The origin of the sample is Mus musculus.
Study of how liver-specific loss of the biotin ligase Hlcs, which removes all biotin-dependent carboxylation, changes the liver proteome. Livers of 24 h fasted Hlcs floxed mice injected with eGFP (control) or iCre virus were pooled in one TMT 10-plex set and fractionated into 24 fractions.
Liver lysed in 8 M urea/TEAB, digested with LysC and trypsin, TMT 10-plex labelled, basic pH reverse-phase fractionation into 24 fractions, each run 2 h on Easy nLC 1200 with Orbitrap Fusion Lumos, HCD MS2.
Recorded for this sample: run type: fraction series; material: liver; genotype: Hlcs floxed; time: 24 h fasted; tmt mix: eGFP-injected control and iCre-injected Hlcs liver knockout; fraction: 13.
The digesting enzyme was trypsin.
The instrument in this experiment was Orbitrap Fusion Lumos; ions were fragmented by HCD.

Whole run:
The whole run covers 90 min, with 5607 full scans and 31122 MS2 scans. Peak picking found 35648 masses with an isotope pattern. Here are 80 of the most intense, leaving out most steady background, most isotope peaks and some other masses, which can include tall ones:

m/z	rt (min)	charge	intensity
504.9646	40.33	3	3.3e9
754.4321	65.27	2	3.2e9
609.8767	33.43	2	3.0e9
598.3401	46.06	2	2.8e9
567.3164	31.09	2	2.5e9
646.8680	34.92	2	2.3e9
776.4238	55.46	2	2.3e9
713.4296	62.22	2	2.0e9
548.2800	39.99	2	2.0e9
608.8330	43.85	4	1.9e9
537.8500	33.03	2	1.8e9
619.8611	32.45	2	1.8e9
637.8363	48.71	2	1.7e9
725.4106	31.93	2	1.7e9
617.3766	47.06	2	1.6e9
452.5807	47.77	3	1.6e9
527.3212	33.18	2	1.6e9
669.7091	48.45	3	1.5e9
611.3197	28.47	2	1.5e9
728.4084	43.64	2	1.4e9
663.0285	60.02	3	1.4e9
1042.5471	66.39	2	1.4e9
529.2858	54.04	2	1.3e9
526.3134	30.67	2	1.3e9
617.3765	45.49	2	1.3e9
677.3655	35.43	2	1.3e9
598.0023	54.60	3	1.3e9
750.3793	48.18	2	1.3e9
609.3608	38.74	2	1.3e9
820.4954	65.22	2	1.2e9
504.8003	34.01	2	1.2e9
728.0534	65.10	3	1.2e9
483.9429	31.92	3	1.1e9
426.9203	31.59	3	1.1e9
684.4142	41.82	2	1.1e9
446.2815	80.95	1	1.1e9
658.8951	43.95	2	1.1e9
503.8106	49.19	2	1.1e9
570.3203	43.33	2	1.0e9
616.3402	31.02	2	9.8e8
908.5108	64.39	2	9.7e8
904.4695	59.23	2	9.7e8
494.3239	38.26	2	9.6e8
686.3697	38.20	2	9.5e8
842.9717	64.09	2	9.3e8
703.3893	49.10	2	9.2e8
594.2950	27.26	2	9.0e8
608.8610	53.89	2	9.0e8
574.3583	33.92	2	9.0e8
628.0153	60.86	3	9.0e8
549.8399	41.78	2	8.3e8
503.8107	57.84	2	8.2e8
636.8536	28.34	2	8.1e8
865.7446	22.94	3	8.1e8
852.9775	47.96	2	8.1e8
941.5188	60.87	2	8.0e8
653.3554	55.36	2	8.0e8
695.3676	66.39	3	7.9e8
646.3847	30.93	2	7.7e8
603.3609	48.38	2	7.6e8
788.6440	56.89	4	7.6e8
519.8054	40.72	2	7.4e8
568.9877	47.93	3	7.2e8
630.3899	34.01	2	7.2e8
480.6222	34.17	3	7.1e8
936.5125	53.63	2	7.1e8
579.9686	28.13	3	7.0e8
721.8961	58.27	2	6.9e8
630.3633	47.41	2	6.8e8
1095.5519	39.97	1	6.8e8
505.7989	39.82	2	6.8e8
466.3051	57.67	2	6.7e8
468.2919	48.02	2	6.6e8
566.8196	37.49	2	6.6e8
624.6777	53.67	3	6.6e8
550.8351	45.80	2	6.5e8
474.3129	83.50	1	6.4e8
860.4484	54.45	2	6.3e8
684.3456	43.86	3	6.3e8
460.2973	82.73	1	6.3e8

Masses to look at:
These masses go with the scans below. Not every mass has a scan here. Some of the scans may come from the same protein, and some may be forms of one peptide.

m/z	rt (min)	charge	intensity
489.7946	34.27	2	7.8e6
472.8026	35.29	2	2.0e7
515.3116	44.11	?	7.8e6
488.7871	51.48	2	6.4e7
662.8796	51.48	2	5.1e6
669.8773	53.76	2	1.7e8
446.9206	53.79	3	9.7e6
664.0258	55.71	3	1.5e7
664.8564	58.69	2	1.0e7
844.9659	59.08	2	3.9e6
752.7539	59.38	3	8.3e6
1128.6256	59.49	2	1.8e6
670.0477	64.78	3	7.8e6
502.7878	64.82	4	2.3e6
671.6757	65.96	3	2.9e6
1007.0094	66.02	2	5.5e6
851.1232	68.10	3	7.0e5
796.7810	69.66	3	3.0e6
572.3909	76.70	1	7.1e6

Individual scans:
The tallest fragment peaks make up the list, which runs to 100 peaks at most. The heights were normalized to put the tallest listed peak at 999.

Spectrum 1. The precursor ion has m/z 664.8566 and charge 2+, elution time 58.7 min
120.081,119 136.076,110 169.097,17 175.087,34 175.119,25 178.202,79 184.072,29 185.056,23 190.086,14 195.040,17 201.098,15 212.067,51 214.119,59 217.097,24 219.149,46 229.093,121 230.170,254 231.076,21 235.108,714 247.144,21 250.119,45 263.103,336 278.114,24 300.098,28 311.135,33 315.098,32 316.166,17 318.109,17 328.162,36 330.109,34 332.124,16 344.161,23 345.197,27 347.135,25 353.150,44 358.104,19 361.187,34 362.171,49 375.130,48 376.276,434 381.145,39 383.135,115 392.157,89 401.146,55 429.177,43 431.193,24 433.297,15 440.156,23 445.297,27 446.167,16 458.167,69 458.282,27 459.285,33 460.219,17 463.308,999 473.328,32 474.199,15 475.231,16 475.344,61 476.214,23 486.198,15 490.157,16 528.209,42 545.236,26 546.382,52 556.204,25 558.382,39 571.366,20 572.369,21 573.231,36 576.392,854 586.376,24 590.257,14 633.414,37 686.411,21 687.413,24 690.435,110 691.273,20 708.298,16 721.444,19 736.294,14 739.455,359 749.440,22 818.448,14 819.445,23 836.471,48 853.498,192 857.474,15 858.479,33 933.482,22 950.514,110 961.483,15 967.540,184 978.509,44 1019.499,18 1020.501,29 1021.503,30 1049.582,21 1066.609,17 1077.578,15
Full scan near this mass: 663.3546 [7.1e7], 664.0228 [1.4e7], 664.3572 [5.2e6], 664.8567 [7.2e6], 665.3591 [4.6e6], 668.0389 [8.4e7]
Interpretation: DFVNNYLSK[TMT6plex]
Chance of being right: 0.99
Alternative assignments: nothing close
Source protein: Mitochondrial inner membrane m-AAA protease component AFG3L2 (Afg3l2, Q8JZQ2)
Fragment ions: {"463.308": "y2", "576.392": "y3", "235.108": "a2", "376.276": "y1", "739.455": "y4", "263.103": "b2", "230.170": "intact tag", "853.498": "y5", "967.540": "y6", "229.093": "internal NN", "120.081": "F immonium", "136.076": "Y immonium", "950.514": "y6-NH3", "392.157": "internal NNY", "214.119": "internal VN", "362.171": "b3", "836.471": "y5-NH3", "219.149": "internal FV-CO", "250.119": "internal NY-CO", "558.382": "y3-H2O", "328.162": "internal VNN", "573.231": "b5-NH3", "361.187": "internal FVN", "445.297": "y2-H2O", "278.114": "internal NY", "476.214": "b4", "344.161": "b3-H2O", "1049.582": "y7-NH3", "247.144": "internal FV", "721.444": "y4-H2O", "1066.609": "y7", "475.231": "internal FVNN", "201.098": "internal NN-CO", "590.257": "b5", "736.294": "b6-NH3"}

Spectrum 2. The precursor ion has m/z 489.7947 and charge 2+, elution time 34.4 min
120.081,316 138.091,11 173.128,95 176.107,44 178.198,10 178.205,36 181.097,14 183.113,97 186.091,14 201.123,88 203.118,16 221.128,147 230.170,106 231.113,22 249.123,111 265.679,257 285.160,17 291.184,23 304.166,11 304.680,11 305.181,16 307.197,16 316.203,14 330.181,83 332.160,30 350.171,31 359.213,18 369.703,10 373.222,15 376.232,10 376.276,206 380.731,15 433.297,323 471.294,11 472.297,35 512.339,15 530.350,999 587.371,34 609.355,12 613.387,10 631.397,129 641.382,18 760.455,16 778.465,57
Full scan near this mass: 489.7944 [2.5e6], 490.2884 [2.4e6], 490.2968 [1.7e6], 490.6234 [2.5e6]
Interpretation: VTFTPGK[TMT6plex]
Chance of being right: 0.99
Alternative assignments: nothing close
Source protein: Mitochondrial inner membrane m-AAA protease component AFG3L2 (Afg3l2, Q8JZQ2)
Fragment ions: {"530.350": "y3", "433.297": "y2", "120.081": "F immonium", "376.276": "y1", "221.128": "internal TF-CO", "631.397": "y4", "249.123": "internal TF", "230.170": "intact tag", "183.113": "b2-H2O", "173.128": "a2", "201.123": "b2", "330.181": "b3-H2O", "778.465": "y5", "350.171": "internal TFT", "332.160": "internal TFT-H2O", "231.113": "internal TF-H2O", "760.455": "y5-H2O", "307.197": "y4-H2O++", "512.339": "y3-H2O", "380.731": "y5-H2O++", "316.203": "y4++", "613.387": "y4-H2O"}

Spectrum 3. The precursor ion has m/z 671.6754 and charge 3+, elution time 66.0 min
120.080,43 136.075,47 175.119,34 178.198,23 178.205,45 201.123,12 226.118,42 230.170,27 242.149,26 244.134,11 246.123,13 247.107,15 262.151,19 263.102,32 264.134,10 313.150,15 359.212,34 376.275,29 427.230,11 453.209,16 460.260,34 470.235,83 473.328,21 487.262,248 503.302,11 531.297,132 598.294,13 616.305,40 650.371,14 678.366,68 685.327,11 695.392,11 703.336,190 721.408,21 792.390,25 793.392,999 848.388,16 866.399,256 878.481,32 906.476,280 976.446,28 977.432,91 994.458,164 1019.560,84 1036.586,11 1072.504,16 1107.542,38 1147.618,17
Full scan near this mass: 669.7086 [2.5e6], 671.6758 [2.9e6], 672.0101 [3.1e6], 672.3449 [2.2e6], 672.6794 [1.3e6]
Interpretation: [TMT6plex]-ETAFDILQYSEPQSR
Chance of being right: 0.99
Alternative assignments: nothing close
Source protein: Lactosylceramide alpha-2,3-sialyltransferase (St3gal5, O88829)
Fragment ions: {"793.392": "b5", "906.476": "b6", "866.399": "y7", "487.262": "y4", "703.336": "y6", "994.458": "y8", "531.297": "b3", "977.432": "y8-NH3", "1019.560": "b7", "470.235": "y4-NH3", "678.366": "b4", "136.075": "Y immonium", "120.080": "F immonium", "226.118": "internal PQ", "616.305": "y5", "1107.542": "y9", "175.119": "y1", "460.260": "b2", "359.212": "b1", "878.481": "a6", "263.102": "internal FD", "976.446": "y8-H2O", "230.170": "intact tag", "242.149": "internal LQ", "262.151": "y2", "1147.618": "b8", "848.388": "y7-H2O", "313.150": "internal PQS", "650.371": "a4", "598.294": "y5-H2O", "503.302": "a3", "244.134": "y4++", "685.327": "y6-H2O"}

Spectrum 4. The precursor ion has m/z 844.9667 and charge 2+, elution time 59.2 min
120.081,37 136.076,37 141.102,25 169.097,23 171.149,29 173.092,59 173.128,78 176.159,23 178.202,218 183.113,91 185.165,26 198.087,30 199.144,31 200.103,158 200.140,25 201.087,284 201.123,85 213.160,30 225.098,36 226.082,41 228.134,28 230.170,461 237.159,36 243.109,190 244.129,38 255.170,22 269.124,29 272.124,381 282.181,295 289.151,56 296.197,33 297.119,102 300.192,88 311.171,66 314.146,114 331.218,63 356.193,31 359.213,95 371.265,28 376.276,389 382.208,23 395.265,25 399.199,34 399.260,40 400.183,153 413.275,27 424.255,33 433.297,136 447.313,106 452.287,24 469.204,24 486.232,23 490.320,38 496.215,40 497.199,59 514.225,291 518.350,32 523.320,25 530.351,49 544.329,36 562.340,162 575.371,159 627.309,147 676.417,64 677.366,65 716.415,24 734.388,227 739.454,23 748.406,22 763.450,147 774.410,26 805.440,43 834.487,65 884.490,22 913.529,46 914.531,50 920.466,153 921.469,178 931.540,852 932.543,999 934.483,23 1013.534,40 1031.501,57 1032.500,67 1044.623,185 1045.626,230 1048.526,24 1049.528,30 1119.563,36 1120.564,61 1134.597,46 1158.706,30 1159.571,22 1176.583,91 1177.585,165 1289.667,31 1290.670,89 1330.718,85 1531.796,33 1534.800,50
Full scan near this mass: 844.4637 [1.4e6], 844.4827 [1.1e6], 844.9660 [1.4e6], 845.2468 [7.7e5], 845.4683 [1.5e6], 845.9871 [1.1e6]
Interpretation: [TMT6plex]-EPVSLEEWNK[TMT6plex]
Chance of being right: 0.90
Alternative assignments: nothing close
Source protein: TBC1 domain family member 15 (Tbc1d15, Q9CXF4)
Fragment ions: {"230.170": "intact tag", "376.276": "y1", "359.213": "b1", "1330.718": "y9", "331.218": "a1", "1134.597": "y7", "805.440": "y4", "1013.534": "b7", "490.320": "y2", "934.483": "y5", "884.490": "b6"}

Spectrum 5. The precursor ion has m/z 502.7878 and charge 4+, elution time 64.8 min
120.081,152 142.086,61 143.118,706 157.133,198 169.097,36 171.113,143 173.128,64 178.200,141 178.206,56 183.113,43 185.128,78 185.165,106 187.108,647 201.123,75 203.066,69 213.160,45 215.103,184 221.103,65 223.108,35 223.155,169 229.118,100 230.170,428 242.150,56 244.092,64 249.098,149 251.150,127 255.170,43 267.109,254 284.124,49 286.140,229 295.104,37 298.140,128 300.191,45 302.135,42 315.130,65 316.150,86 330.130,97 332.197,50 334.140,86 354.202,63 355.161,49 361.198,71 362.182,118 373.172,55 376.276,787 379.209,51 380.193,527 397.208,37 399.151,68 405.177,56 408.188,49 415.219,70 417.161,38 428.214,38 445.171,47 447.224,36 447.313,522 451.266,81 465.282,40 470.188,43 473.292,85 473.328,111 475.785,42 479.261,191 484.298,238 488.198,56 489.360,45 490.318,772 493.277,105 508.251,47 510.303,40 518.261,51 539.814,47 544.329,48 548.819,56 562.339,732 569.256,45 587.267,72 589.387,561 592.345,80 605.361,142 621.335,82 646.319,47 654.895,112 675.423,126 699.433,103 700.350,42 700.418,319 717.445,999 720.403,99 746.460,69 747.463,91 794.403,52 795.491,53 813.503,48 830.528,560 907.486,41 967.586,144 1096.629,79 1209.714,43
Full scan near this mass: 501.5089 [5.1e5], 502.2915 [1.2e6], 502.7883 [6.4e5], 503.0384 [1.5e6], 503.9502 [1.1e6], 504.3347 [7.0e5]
Interpretation: GLDVDSLVIEHIQVNK[TMT6plex]
Chance of being right: 0.99
Alternative assignments: nothing close
Source protein: Large ribosomal subunit protein uL22 (Rpl17, Q9CPR4)
Fragment ions: {"717.445": "y4", "376.276": "y1", "490.318": "y2", "143.118": "a2", "187.108": "internal DV-CO", "589.387": "y3", "830.528": "y5", "380.193": "internal IEH", "230.170": "intact tag", "700.418": "y4-NH3", "267.109": "internal EH", "484.298": "y6++", "286.140": "b3", "479.261": "internal VIEH", "215.103": "internal DV", "223.155": "internal HI-CO", "249.098": "internal EH-H2O", "967.586": "y6", "171.113": "b2", "605.361": "y8++", "298.140": "internal DSL-H2O", "251.150": "internal HI", "362.182": "internal IEH-H2O", "654.895": "y9++", "185.165": "internal LV-CO", "493.277": "internal IEHI", "699.433": "y4-H2O", "229.118": "internal LD", "330.130": "internal DVD", "316.150": "internal DSL", "473.292": "y2-NH3", "1096.629": "y7", "201.123": "internal SL", "587.267": "b6", "415.219": "internal VDSL", "203.066": "internal DS", "173.128": "internal SL-CO", "242.150": "internal IQ", "548.819": "y7++", "379.209": "internal HIQ", "284.124": "internal VDS-H2O", "813.503": "y5-NH3", "508.251": "internal EHIQ", "539.814": "y7-H2O++", "569.256": "b6-H2O", "300.191": "internal SLV", "213.160": "internal LV", "1209.714": "y8", "183.113": "internal SL-H2O", "700.350": "b7", "302.135": "internal VDS", "475.785": "y6-NH3++", "417.161": "internal DVDS"}

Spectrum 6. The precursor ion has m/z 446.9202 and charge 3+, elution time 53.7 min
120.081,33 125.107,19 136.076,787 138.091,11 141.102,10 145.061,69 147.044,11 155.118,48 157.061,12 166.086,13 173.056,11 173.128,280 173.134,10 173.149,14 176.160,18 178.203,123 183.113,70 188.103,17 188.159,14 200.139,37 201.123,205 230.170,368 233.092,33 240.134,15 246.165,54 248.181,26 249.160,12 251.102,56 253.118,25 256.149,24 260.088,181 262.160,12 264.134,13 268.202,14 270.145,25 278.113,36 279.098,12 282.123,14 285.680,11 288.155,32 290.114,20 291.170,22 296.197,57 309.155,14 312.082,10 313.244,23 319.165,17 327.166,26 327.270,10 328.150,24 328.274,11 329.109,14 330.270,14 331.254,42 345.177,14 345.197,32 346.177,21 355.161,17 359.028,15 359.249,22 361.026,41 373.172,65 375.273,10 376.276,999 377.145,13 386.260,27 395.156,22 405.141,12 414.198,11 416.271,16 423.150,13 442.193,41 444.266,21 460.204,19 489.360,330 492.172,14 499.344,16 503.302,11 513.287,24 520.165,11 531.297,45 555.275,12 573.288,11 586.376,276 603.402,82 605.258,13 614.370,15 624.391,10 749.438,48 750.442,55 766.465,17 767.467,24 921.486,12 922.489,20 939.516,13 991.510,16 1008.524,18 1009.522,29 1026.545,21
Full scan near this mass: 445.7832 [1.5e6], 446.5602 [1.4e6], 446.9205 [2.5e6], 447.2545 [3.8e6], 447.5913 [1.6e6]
Interpretation: LSISGDYNLK[TMT6plex]
Chance of being right: 0.99
Alternative assignments: nothing close
Source protein: Alpha-1-antitrypsin 1-2 (Serpina1b, P22599)
Fragment ions: {"376.276": "y1", "136.076": "Y immonium", "230.170": "intact tag", "489.360": "y2", "173.128": "a2", "586.376": "y3-NH3", "201.123": "b2", "260.088": "internal SGD", "603.402": "y3", "183.113": "b2-H2O", "145.061": "internal SG", "373.172": "internal ISGD", "296.197": "b3-H2O", "251.102": "internal DY-CO", "749.438": "y4-NH3", "278.113": "internal YN", "288.155": "internal SIS", "270.145": "internal SIS-H2O", "359.249": "y1-NH3", "1008.524": "y7-NH3", "766.465": "y4", "345.177": "internal SISG", "423.150": "internal SGDY", "921.486": "y6-NH3", "279.098": "internal DY", "555.275": "b6-H2O", "173.056": "internal GD", "573.288": "b6"}

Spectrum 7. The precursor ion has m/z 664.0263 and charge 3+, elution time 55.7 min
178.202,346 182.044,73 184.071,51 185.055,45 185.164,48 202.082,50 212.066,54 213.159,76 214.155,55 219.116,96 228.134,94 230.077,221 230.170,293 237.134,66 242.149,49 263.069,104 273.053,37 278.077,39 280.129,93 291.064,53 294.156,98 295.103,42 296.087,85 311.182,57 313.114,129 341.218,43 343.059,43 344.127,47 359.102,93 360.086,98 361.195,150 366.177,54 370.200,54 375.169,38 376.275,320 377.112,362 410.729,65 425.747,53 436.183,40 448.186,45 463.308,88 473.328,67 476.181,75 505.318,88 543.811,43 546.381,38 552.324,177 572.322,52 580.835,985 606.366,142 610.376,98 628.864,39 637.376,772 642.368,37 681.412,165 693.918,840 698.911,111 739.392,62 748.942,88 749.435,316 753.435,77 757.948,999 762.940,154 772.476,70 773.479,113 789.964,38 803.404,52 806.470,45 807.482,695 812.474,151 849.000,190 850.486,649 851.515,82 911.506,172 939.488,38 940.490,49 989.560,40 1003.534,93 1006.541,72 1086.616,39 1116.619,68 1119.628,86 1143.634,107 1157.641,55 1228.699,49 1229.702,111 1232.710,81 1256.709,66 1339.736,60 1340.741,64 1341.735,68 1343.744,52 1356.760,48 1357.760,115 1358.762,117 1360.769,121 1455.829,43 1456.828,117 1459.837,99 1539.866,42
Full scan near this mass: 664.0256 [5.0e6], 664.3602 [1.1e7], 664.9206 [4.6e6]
Interpretation: NDM[Oxidation]VQLLGPRPFTEK[TMT6plex]
Chance of being right: 0.99
Alternative assignments: nothing close
Source protein: Mitochondrial inner membrane m-AAA protease component AFG3L2 (Afg3l2, Q8JZQ2)
Fragment ions: {"757.948": "y11++", "580.835": "y8++", "693.918": "y10++", "637.376": "y9++", "807.482": "y12++", "850.486": "y5", "377.112": "b3", "376.275": "y1", "749.435": "y11-NH3++", "230.170": "intact tag", "230.077": "b2", "552.324": "y7++", "606.366": "y3", "313.114": "b3-CH4SO", "1143.634": "y8-NH3", "263.069": "internal DM[Oxidation]", "360.086": "b3-NH3", "228.134": "internal VQ", "359.102": "b3-H2O", "748.942": "y11-H2O++", "505.318": "y2", "753.435": "y4", "476.181": "b4", "1256.709": "y9-NH3", "311.182": "internal GPR", "214.155": "internal QL-CO", "212.066": "b2-H2O", "425.747": "y5++", "572.322": "y8-NH3++", "202.082": "a2", "242.149": "internal QL", "448.186": "a4", "341.218": "internal VQL", "543.811": "y7-NH3++", "989.560": "y6-NH3", "628.864": "y9-NH3++", "1086.616": "y7-NH3", "375.169": "internal M[Oxidation]VQ"}

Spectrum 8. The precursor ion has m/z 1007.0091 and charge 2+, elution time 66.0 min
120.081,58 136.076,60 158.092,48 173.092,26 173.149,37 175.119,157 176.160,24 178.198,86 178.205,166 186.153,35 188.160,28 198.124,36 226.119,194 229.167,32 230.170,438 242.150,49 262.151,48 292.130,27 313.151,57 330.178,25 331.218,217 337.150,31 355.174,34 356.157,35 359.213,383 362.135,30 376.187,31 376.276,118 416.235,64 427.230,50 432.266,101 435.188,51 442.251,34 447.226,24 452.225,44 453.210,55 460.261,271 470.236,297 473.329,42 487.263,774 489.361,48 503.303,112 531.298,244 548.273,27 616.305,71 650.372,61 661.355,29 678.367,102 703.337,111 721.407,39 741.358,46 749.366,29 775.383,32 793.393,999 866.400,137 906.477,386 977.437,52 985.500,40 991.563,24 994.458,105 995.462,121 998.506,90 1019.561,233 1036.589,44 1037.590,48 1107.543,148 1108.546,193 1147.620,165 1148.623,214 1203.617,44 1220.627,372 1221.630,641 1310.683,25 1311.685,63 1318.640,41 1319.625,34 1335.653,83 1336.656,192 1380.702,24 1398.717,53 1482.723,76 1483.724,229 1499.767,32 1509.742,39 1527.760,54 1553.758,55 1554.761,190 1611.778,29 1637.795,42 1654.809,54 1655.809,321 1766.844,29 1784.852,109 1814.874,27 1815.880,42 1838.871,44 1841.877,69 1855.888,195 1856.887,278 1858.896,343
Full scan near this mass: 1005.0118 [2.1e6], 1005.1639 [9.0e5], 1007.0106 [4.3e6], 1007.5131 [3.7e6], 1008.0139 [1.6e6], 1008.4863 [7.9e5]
Same neutral mass as scan 3, at another charge and at about the same time. Shared peaks include scan 3's y1, y2, y4, y5, y6, y7, y8 and y9.
Interpretation: [TMT6plex]-ETAFDILQYSEPQSR
Chance of being right: 0.99
Alternative assignments: nothing close
Source protein: Lactosylceramide alpha-2,3-sialyltransferase (St3gal5, O88829)
Fragment ions: {"793.393": "b5", "487.263": "y4", "230.170": "intact tag", "906.477": "b6", "359.213": "b1", "1220.627": "y10", "470.236": "y4-NH3", "460.261": "b2", "531.298": "b3", "1019.561": "b7", "331.218": "a1", "1148.623": "b8 M+1", "226.119": "internal PQ", "1108.546": "y9 M+1", "1147.620": "b8", "175.119": "y1", "1107.543": "y9", "866.400": "y7", "995.462": "y8 M+1", "503.303": "a3", "703.337": "y6", "994.458": "y8", "678.367": "b4", "432.266": "a2", "998.506": "prec-NH3++", "1335.653": "y11", "1482.723": "y12", "616.305": "y5", "650.372": "a4", "136.076": "Y immonium", "120.081": "F immonium", "313.151": "internal PQS", "1553.758": "y13", "1654.809": "y14", "977.437": "y8-NH3", "435.188": "internal TAFD", "242.150": "internal LQ", "158.092": "y1-NH3", "262.151": "y2", "1637.795": "y14-NH3", "1509.742": "b11-NH3", "198.124": "internal PQ-CO", "442.251": "b2-H2O", "775.383": "b5-H2O", "376.187": "internal FDI", "292.130": "internal QY", "173.092": "internal TA", "1310.683": "b9", "991.563": "a7", "447.226": "internal AFDI"}

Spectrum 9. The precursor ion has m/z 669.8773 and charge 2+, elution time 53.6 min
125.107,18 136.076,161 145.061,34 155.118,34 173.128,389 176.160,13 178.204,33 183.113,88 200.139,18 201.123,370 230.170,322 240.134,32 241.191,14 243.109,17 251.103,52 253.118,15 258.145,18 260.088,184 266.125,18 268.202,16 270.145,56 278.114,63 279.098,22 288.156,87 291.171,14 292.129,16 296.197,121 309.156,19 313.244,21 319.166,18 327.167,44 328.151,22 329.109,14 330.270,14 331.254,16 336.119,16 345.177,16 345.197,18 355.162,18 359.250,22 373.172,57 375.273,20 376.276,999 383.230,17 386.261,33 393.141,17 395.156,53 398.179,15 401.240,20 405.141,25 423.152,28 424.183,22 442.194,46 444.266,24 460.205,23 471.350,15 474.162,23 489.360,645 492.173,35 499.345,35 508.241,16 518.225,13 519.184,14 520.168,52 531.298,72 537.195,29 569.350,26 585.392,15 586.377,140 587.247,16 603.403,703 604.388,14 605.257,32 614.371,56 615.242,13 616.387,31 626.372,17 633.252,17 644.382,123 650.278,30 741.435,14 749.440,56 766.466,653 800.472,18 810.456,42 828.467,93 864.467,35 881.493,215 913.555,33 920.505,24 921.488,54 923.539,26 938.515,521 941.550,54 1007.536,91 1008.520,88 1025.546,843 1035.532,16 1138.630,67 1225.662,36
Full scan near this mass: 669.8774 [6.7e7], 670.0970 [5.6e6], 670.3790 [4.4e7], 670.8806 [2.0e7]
The same neutral mass as scan 6, in a different charge state and at about the same time. The peaks in common include scan 6's b2, y1, y2, y3 and y4.
Interpretation: LSISGDYNLK[TMT6plex]
Chance of being right: 0.99
Alternative assignments: nothing close
Source protein: Alpha-1-antitrypsin 1-2 (Serpina1b, P22599)
Fragment ions: {"376.276": "y1", "1025.546": "y7", "603.403": "y3", "766.466": "y4", "489.360": "y2", "938.515": "y6", "173.128": "a2", "201.123": "b2", "230.170": "intact tag", "881.493": "y5", "260.088": "internal SGD", "136.076": "Y immonium", "586.377": "y3-NH3", "296.197": "b3-H2O", "1007.536": "y7-H2O", "183.113": "b2-H2O", "1008.520": "y7-NH3", "288.156": "internal SIS", "1138.630": "y8", "278.114": "internal YN", "373.172": "internal ISGD", "749.440": "y4-NH3", "270.145": "internal SIS-H2O", "921.488": "y6-NH3", "251.103": "internal DY-CO", "1225.662": "y9", "864.467": "y5-NH3", "145.061": "internal SG", "240.134": "internal ISG-H2O", "423.152": "internal SGDY", "920.505": "y6-H2O", "279.098": "internal DY", "359.250": "y1-NH3", "401.240": "b4", "258.145": "internal ISG", "393.141": "internal DYN", "383.230": "b4-H2O", "345.177": "internal SISG", "336.119": "internal GDY", "471.350": "y2-H2O", "585.392": "y3-H2O"}

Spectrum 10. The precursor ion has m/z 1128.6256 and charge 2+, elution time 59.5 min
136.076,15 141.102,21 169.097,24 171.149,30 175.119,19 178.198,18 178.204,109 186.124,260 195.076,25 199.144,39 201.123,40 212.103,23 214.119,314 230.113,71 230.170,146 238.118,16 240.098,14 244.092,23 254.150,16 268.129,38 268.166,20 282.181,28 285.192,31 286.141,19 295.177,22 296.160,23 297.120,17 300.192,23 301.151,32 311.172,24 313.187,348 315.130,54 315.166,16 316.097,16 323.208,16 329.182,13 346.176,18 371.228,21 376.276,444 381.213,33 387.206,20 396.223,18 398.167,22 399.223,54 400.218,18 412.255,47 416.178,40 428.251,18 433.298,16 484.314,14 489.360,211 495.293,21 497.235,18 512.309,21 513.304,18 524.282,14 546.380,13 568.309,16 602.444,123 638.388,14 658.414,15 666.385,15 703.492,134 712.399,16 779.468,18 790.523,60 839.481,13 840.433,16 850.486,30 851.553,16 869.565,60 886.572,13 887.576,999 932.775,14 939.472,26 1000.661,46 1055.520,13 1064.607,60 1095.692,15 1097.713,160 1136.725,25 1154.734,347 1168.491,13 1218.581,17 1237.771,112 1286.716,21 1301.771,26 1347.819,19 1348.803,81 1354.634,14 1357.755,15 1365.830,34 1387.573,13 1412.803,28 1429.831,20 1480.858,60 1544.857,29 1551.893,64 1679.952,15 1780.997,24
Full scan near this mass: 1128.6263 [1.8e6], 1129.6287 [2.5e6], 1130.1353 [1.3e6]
Interpretation: NVVVTQADQM[Oxidation]GPLPSTLIK[TMT6plex]
Chance of being right: 0.99
Alternative assignments: nothing close
Source protein: Thioredoxin domain-containing protein 15 (Txndc15, Q6P6J9)
Fragment ions: {"887.576": "y6", "376.276": "y1", "313.187": "b3", "1154.734": "y9", "214.119": "b2", "186.124": "a2", "489.360": "y2", "1097.713": "y8", "230.170": "intact tag", "703.492": "y4", "602.444": "y3", "1237.771": "y10-CH4SO", "230.113": "internal TQ", "1551.893": "y13-CH4SO", "790.523": "y5", "1480.858": "y12-CH4SO", "869.565": "y6-H2O", "315.130": "internal QAD", "399.223": "internal LPST", "412.255": "b4", "1000.661": "y7", "416.178": "internal TQAD", "201.123": "internal VT", "199.144": "internal VV", "268.129": "internal PST-H2O", "1365.830": "y11-CH4SO", "301.151": "internal TQA", "285.192": "a3", "171.149": "internal VV-CO", "1544.857": "y12", "282.181": "internal VVT-H2O", "1412.803": "y11-NH3", "1301.771": "y10", "1136.725": "y9-H2O", "1780.997": "y15-CH4SO", "311.172": "internal VTQ-H2O", "212.103": "internal TQ-H2O", "300.192": "internal VVT", "244.092": "internal DQ", "296.160": "b3-NH3", "295.177": "b3-H2O", "512.309": "internal PSTLI", "495.293": "b5-H2O", "268.166": "internal GPL", "1429.831": "y11", "286.141": "internal PST", "513.304": "b5", "428.251": "internal VVTQ", "400.218": "internal VTQA", "712.399": "b7", "1679.952": "y14-CH4SO", "329.182": "internal VTQ"}

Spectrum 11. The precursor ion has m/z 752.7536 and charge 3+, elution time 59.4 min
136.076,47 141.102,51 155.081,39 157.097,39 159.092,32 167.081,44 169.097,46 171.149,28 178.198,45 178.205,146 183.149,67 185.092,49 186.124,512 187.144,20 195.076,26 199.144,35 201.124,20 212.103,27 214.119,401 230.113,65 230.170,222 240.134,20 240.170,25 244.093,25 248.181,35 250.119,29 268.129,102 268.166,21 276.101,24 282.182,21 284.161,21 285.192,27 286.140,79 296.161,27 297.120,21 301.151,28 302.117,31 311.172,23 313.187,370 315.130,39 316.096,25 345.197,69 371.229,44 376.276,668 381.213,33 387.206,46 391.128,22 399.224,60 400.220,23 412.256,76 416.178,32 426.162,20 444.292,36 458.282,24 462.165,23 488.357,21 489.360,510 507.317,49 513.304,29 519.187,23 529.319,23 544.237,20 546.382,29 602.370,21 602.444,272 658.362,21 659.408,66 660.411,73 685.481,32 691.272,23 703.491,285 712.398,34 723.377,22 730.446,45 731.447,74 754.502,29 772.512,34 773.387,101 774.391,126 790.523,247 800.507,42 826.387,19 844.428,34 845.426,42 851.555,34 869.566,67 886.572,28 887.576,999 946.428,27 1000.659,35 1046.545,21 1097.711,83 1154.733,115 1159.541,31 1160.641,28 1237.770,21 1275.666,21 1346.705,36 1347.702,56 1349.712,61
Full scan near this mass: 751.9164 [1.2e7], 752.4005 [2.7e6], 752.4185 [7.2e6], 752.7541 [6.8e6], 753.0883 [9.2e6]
The same neutral mass as scan 10, at another charge and at about the same time. Recurring here: scan 10's y2, y3, y4, y5, y6, y7, y8 and y9.
Interpretation: NVVVTQADQM[Oxidation]GPLPSTLIK[TMT6plex]
Chance of being right: 0.99
Alternative assignments: nothing close
Source protein: Thioredoxin domain-containing protein 15 (Txndc15, Q6P6J9)
Fragment ions: {"887.576": "y6", "376.276": "y1", "186.124": "a2", "489.360": "y2", "214.119": "b2", "313.187": "b3", "703.491": "y4", "602.444": "y3", "790.523": "y5", "230.170": "intact tag", "1154.733": "y9", "268.129": "internal PST-H2O", "1097.711": "y8", "286.140": "internal PST", "412.256": "b4", "869.566": "y6-H2O", "230.113": "internal TQ", "399.224": "internal LPST", "185.092": "internal PS", "167.081": "internal PS-H2O", "157.097": "internal PS-CO", "315.130": "internal QAD", "155.081": "internal GP", "444.292": "y6++", "199.144": "internal VV", "1000.659": "y7", "772.512": "y5-H2O", "712.398": "b7", "416.178": "internal TQAD", "685.481": "y4-H2O", "1159.541": "b11", "302.117": "internal M[Oxidation]GP", "513.304": "b5", "301.151": "internal TQA", "171.149": "internal VV-CO", "212.103": "internal TQ-H2O", "296.161": "b3-NH3", "285.192": "a3", "244.093": "internal DQ", "276.101": "internal QM[Oxidation]", "462.165": "internal ADQM[Oxidation]", "400.220": "internal VTQA", "391.128": "internal DQM[Oxidation]", "1237.770": "y10-CH4SO", "268.166": "internal GPL", "201.124": "internal VT"}

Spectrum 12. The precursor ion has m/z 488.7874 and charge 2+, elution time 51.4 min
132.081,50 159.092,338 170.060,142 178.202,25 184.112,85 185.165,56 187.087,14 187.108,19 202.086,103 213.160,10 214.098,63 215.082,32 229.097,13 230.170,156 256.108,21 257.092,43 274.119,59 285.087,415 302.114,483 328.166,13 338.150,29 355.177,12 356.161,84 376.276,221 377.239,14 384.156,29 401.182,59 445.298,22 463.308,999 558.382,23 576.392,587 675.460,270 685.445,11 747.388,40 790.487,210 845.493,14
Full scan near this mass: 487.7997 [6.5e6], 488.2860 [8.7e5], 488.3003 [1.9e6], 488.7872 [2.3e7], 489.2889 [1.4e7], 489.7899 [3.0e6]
Interpretation: M[Oxidation]PGVTVK[TMT6plex]
Chance of being right: 0.65
Alternative assignments: MP[Oxidation]GVTVK[TMT6plex] [0.10]
Source protein: Small ribosomal subunit protein eS19 (Rps19, Q9CZX8), if the peptide is right
Fragment ions (top candidate): {"576.392": "y3", "302.114": "b3", "675.460": "y4", "376.276": "y1", "230.170": "intact tag", "274.119": "a3", "401.182": "b4", "558.382": "y3-H2O"}

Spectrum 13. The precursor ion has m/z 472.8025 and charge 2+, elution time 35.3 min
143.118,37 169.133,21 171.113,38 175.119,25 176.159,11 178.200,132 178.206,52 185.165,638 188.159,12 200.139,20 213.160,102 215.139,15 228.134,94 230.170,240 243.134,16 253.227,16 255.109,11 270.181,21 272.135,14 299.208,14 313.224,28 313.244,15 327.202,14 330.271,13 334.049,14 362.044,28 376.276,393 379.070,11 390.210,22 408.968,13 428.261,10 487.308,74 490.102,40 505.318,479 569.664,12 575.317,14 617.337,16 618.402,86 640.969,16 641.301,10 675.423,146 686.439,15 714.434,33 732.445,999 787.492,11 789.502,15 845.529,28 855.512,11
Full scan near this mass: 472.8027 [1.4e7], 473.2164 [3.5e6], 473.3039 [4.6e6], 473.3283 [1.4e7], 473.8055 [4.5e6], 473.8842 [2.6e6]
Interpretation: VIGGLEK[TMT6plex]
Chance of being right: 0.98
Alternative assignments: nothing close
Source protein: Mitochondrial inner membrane m-AAA protease component AFG3L2 (Afg3l2, Q8JZQ2) (or a close relative)
Fragment ions: {"732.445": "y5", "185.165": "a2", "505.318": "y2", "376.276": "y1", "230.170": "intact tag", "675.423": "y4", "213.160": "b2", "228.134": "internal IGG", "618.402": "y3", "487.308": "y2-H2O", "171.113": "internal IG", "143.118": "internal IG-CO", "714.434": "y5-H2O", "845.529": "y6", "270.181": "b3", "243.134": "internal LE", "215.139": "internal LE-CO", "299.208": "a4", "327.202": "b4"}

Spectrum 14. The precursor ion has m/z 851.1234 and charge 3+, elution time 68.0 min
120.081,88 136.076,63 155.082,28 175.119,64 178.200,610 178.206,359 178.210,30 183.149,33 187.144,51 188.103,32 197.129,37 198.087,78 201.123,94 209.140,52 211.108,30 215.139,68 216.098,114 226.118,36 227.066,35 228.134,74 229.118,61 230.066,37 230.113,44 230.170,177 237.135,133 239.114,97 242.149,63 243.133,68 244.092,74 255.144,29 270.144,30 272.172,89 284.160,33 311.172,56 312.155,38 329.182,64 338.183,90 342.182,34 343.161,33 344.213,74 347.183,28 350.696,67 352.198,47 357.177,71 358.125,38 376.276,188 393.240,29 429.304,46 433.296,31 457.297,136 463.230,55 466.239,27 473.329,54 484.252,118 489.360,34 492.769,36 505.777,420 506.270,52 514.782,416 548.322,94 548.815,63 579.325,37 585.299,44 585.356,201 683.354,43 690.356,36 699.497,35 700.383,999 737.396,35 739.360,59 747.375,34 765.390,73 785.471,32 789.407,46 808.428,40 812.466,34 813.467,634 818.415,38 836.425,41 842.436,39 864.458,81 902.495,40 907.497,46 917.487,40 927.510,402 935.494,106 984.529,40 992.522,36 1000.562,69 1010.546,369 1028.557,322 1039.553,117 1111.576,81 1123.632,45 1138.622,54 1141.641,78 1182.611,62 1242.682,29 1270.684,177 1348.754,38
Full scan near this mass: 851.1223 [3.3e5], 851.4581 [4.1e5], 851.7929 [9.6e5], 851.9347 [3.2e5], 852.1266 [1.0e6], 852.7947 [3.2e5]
Interpretation: [TMT6plex]-NLQDINTLEVAGDIQLTHVQT
Chance of being right: 0.99
Alternative assignments: nothing close
Source protein: Galectin-9 (Lgals9, O08573)
Fragment ions: {"700.383": "b4", "813.467": "b5", "927.510": "b6", "1010.546": "b7-H2O", "1028.557": "b7", "585.356": "b3", "1270.684": "b9", "230.170": "intact tag", "457.297": "b2", "237.135": "internal HV", "484.252": "y4", "216.098": "internal NT", "239.114": "internal TH", "201.123": "internal DI-CO", "338.183": "internal THV", "1111.576": "y10", "198.087": "internal NT-H2O", "1141.641": "b8", "228.134": "internal IN", "244.092": "internal QD", "344.213": "b1", "357.177": "internal LQD", "1000.562": "a7", "243.133": "internal LE", "215.139": "internal TL", "329.182": "y3-H2O", "242.149": "internal LQ", "1182.611": "y11", "229.118": "internal DI", "209.140": "internal HV-CO", "187.144": "internal TL-CO", "352.198": "internal LTH", "429.304": "a2", "1123.632": "b8-H2O", "585.299": "y5", "230.113": "y2-H2O", "683.354": "b4-NH3", "808.428": "y7-H2O", "917.487": "y17-H2O++", "197.129": "internal TL-H2O", "343.161": "internal DIN", "188.103": "internal NT-CO", "785.471": "a5", "1242.682": "a9", "466.239": "y4-H2O"}

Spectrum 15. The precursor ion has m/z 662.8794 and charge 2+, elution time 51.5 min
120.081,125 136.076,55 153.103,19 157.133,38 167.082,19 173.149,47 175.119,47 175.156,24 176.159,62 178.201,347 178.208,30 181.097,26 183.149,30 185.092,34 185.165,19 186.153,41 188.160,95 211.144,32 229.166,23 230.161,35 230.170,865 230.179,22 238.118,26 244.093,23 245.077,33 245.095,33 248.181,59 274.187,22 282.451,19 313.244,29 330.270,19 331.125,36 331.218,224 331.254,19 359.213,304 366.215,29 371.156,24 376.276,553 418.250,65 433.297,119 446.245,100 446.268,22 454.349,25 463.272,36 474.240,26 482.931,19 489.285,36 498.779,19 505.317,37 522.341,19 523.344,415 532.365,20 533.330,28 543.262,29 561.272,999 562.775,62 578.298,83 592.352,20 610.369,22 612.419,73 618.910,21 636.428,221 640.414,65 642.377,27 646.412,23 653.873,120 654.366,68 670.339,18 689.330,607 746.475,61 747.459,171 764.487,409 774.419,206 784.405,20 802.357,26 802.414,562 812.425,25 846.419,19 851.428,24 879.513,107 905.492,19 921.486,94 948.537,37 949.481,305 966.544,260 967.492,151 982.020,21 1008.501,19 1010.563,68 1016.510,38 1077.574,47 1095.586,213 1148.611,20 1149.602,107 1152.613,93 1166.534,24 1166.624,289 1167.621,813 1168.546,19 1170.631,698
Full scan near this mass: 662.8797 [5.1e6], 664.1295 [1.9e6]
Interpretation: [TMT6plex]-ESDQLFK[TMT6plex]
Chance of being right: 0.99
Alternative assignments: nothing close
Source protein: Tetratricopeptide repeat protein 39C (Ttc39c, Q8VE09)
Fragment ions: {"561.272": "b3", "230.170": "intact tag", "689.330": "b4", "802.414": "b5", "376.276": "y1", "523.344": "y2", "764.487": "y4", "949.481": "b6", "359.213": "b1", "966.544": "y6", "331.218": "a1", "636.428": "y3", "774.419": "a5", "747.459": "y4-NH3", "120.081": "F immonium", "653.873": "prec-H2O++", "879.513": "y5", "446.245": "b2", "921.486": "a6", "654.366": "prec-NH3++", "418.250": "a2", "746.475": "y4-H2O", "948.537": "y6-H2O", "331.125": "internal SDQ", "543.262": "b3-H2O", "244.093": "internal DQ", "784.405": "b5-H2O"}

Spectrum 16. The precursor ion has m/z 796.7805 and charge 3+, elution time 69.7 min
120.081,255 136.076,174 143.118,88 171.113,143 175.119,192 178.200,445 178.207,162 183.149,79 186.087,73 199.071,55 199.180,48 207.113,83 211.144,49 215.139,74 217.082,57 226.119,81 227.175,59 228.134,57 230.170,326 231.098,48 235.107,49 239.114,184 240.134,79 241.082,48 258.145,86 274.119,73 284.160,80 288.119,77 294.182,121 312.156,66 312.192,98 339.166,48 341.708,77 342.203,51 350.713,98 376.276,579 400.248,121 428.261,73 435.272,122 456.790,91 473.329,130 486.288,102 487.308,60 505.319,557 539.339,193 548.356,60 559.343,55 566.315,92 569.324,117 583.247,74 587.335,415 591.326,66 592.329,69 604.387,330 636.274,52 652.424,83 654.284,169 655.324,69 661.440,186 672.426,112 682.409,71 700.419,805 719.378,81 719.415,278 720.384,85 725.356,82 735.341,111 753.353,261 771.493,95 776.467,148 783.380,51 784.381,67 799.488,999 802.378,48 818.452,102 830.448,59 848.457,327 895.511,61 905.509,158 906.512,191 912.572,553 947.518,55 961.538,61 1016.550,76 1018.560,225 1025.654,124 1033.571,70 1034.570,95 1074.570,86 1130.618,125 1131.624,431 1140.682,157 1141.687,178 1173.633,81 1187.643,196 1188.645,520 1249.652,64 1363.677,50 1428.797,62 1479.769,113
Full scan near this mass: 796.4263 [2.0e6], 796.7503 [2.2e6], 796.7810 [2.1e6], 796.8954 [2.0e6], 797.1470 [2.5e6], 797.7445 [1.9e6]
Interpretation: [TMT6plex]-AGQTLVLLDTEGLEDVEK[TMT6plex]
Chance of being right: 0.99
Alternative assignments: nothing close
Source protein: Guanylate-binding protein 2 (Gbp2, Q9Z0E6) (or a close relative)
Fragment ions: {"799.488": "b6", "700.419": "b5", "376.276": "y1", "505.319": "y2", "912.572": "b7", "587.335": "b4", "604.387": "y3", "848.457": "y5", "230.170": "intact tag", "719.415": "y4", "1018.560": "y7", "1141.687": "b9 M+1", "1140.682": "b9", "1025.654": "b8", "294.182": "y3-NH3++", "569.324": "b4-H2O", "672.426": "a5", "486.288": "b3", "771.493": "a6", "288.119": "internal TEG", "682.409": "b5-H2O", "961.538": "y6", "487.308": "y2-H2O", "830.448": "y5-H2O", "559.343": "a4", "342.203": "internal LLD", "1363.677": "y10"}

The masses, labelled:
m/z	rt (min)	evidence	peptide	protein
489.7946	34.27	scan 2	VTFTPGK[TMT6plex]	Afg3l2
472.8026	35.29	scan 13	VIGGLEK[TMT6plex]	Afg3l2 (or a close relative)
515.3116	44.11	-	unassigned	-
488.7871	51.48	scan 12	M[Oxidation]PGVTVK[TMT6plex] (uncertain)	Rps19, if the peptide is right
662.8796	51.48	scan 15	[TMT6plex]-ESDQLFK[TMT6plex]	Ttc39c
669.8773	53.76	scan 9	LSISGDYNLK[TMT6plex]	Serpina1b
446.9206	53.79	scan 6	LSISGDYNLK[TMT6plex]	Serpina1b
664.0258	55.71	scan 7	NDM[Oxidation]VQLLGPRPFTEK[TMT6plex]	Afg3l2
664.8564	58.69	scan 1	DFVNNYLSK[TMT6plex]	Afg3l2
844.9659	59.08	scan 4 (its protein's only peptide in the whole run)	[TMT6plex]-EPVSLEEWNK[TMT6plex]	Tbc1d15 (rests on one peptide)
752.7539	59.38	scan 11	NVVVTQADQM[Oxidation]GPLPSTLIK[TMT6plex]	Txndc15
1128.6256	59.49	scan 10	NVVVTQADQM[Oxidation]GPLPSTLIK[TMT6plex]	Txndc15
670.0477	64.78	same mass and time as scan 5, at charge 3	GLDVDSLVIEHIQVNK[TMT6plex]	Rpl17
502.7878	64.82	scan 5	GLDVDSLVIEHIQVNK[TMT6plex]	Rpl17
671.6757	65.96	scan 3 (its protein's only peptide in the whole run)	[TMT6plex]-ETAFDILQYSEPQSR	St3gal5 (rests on one peptide)
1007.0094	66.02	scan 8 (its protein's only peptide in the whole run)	[TMT6plex]-ETAFDILQYSEPQSR	St3gal5 (rests on one peptide)
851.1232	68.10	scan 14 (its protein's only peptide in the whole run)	[TMT6plex]-NLQDINTLEVAGDIQLTHVQT	Lgals9 (rests on one peptide)
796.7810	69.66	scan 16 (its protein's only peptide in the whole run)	[TMT6plex]-AGQTLVLLDTEGLEDVEK[TMT6plex]	Gbp2 (or a close relative) (rests on one peptide)
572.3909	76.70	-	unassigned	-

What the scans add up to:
- Scans 1, 2, 7 and 13: 4 peptides of Mitochondrial inner membrane m-AAA protease component AFG3L2 (Afg3l2, Q8JZQ2). These scans cover residues 173-181, 197-203, 551-557 and 738-752 of its 802 residues. 1 of the peptides could also come from a close relative.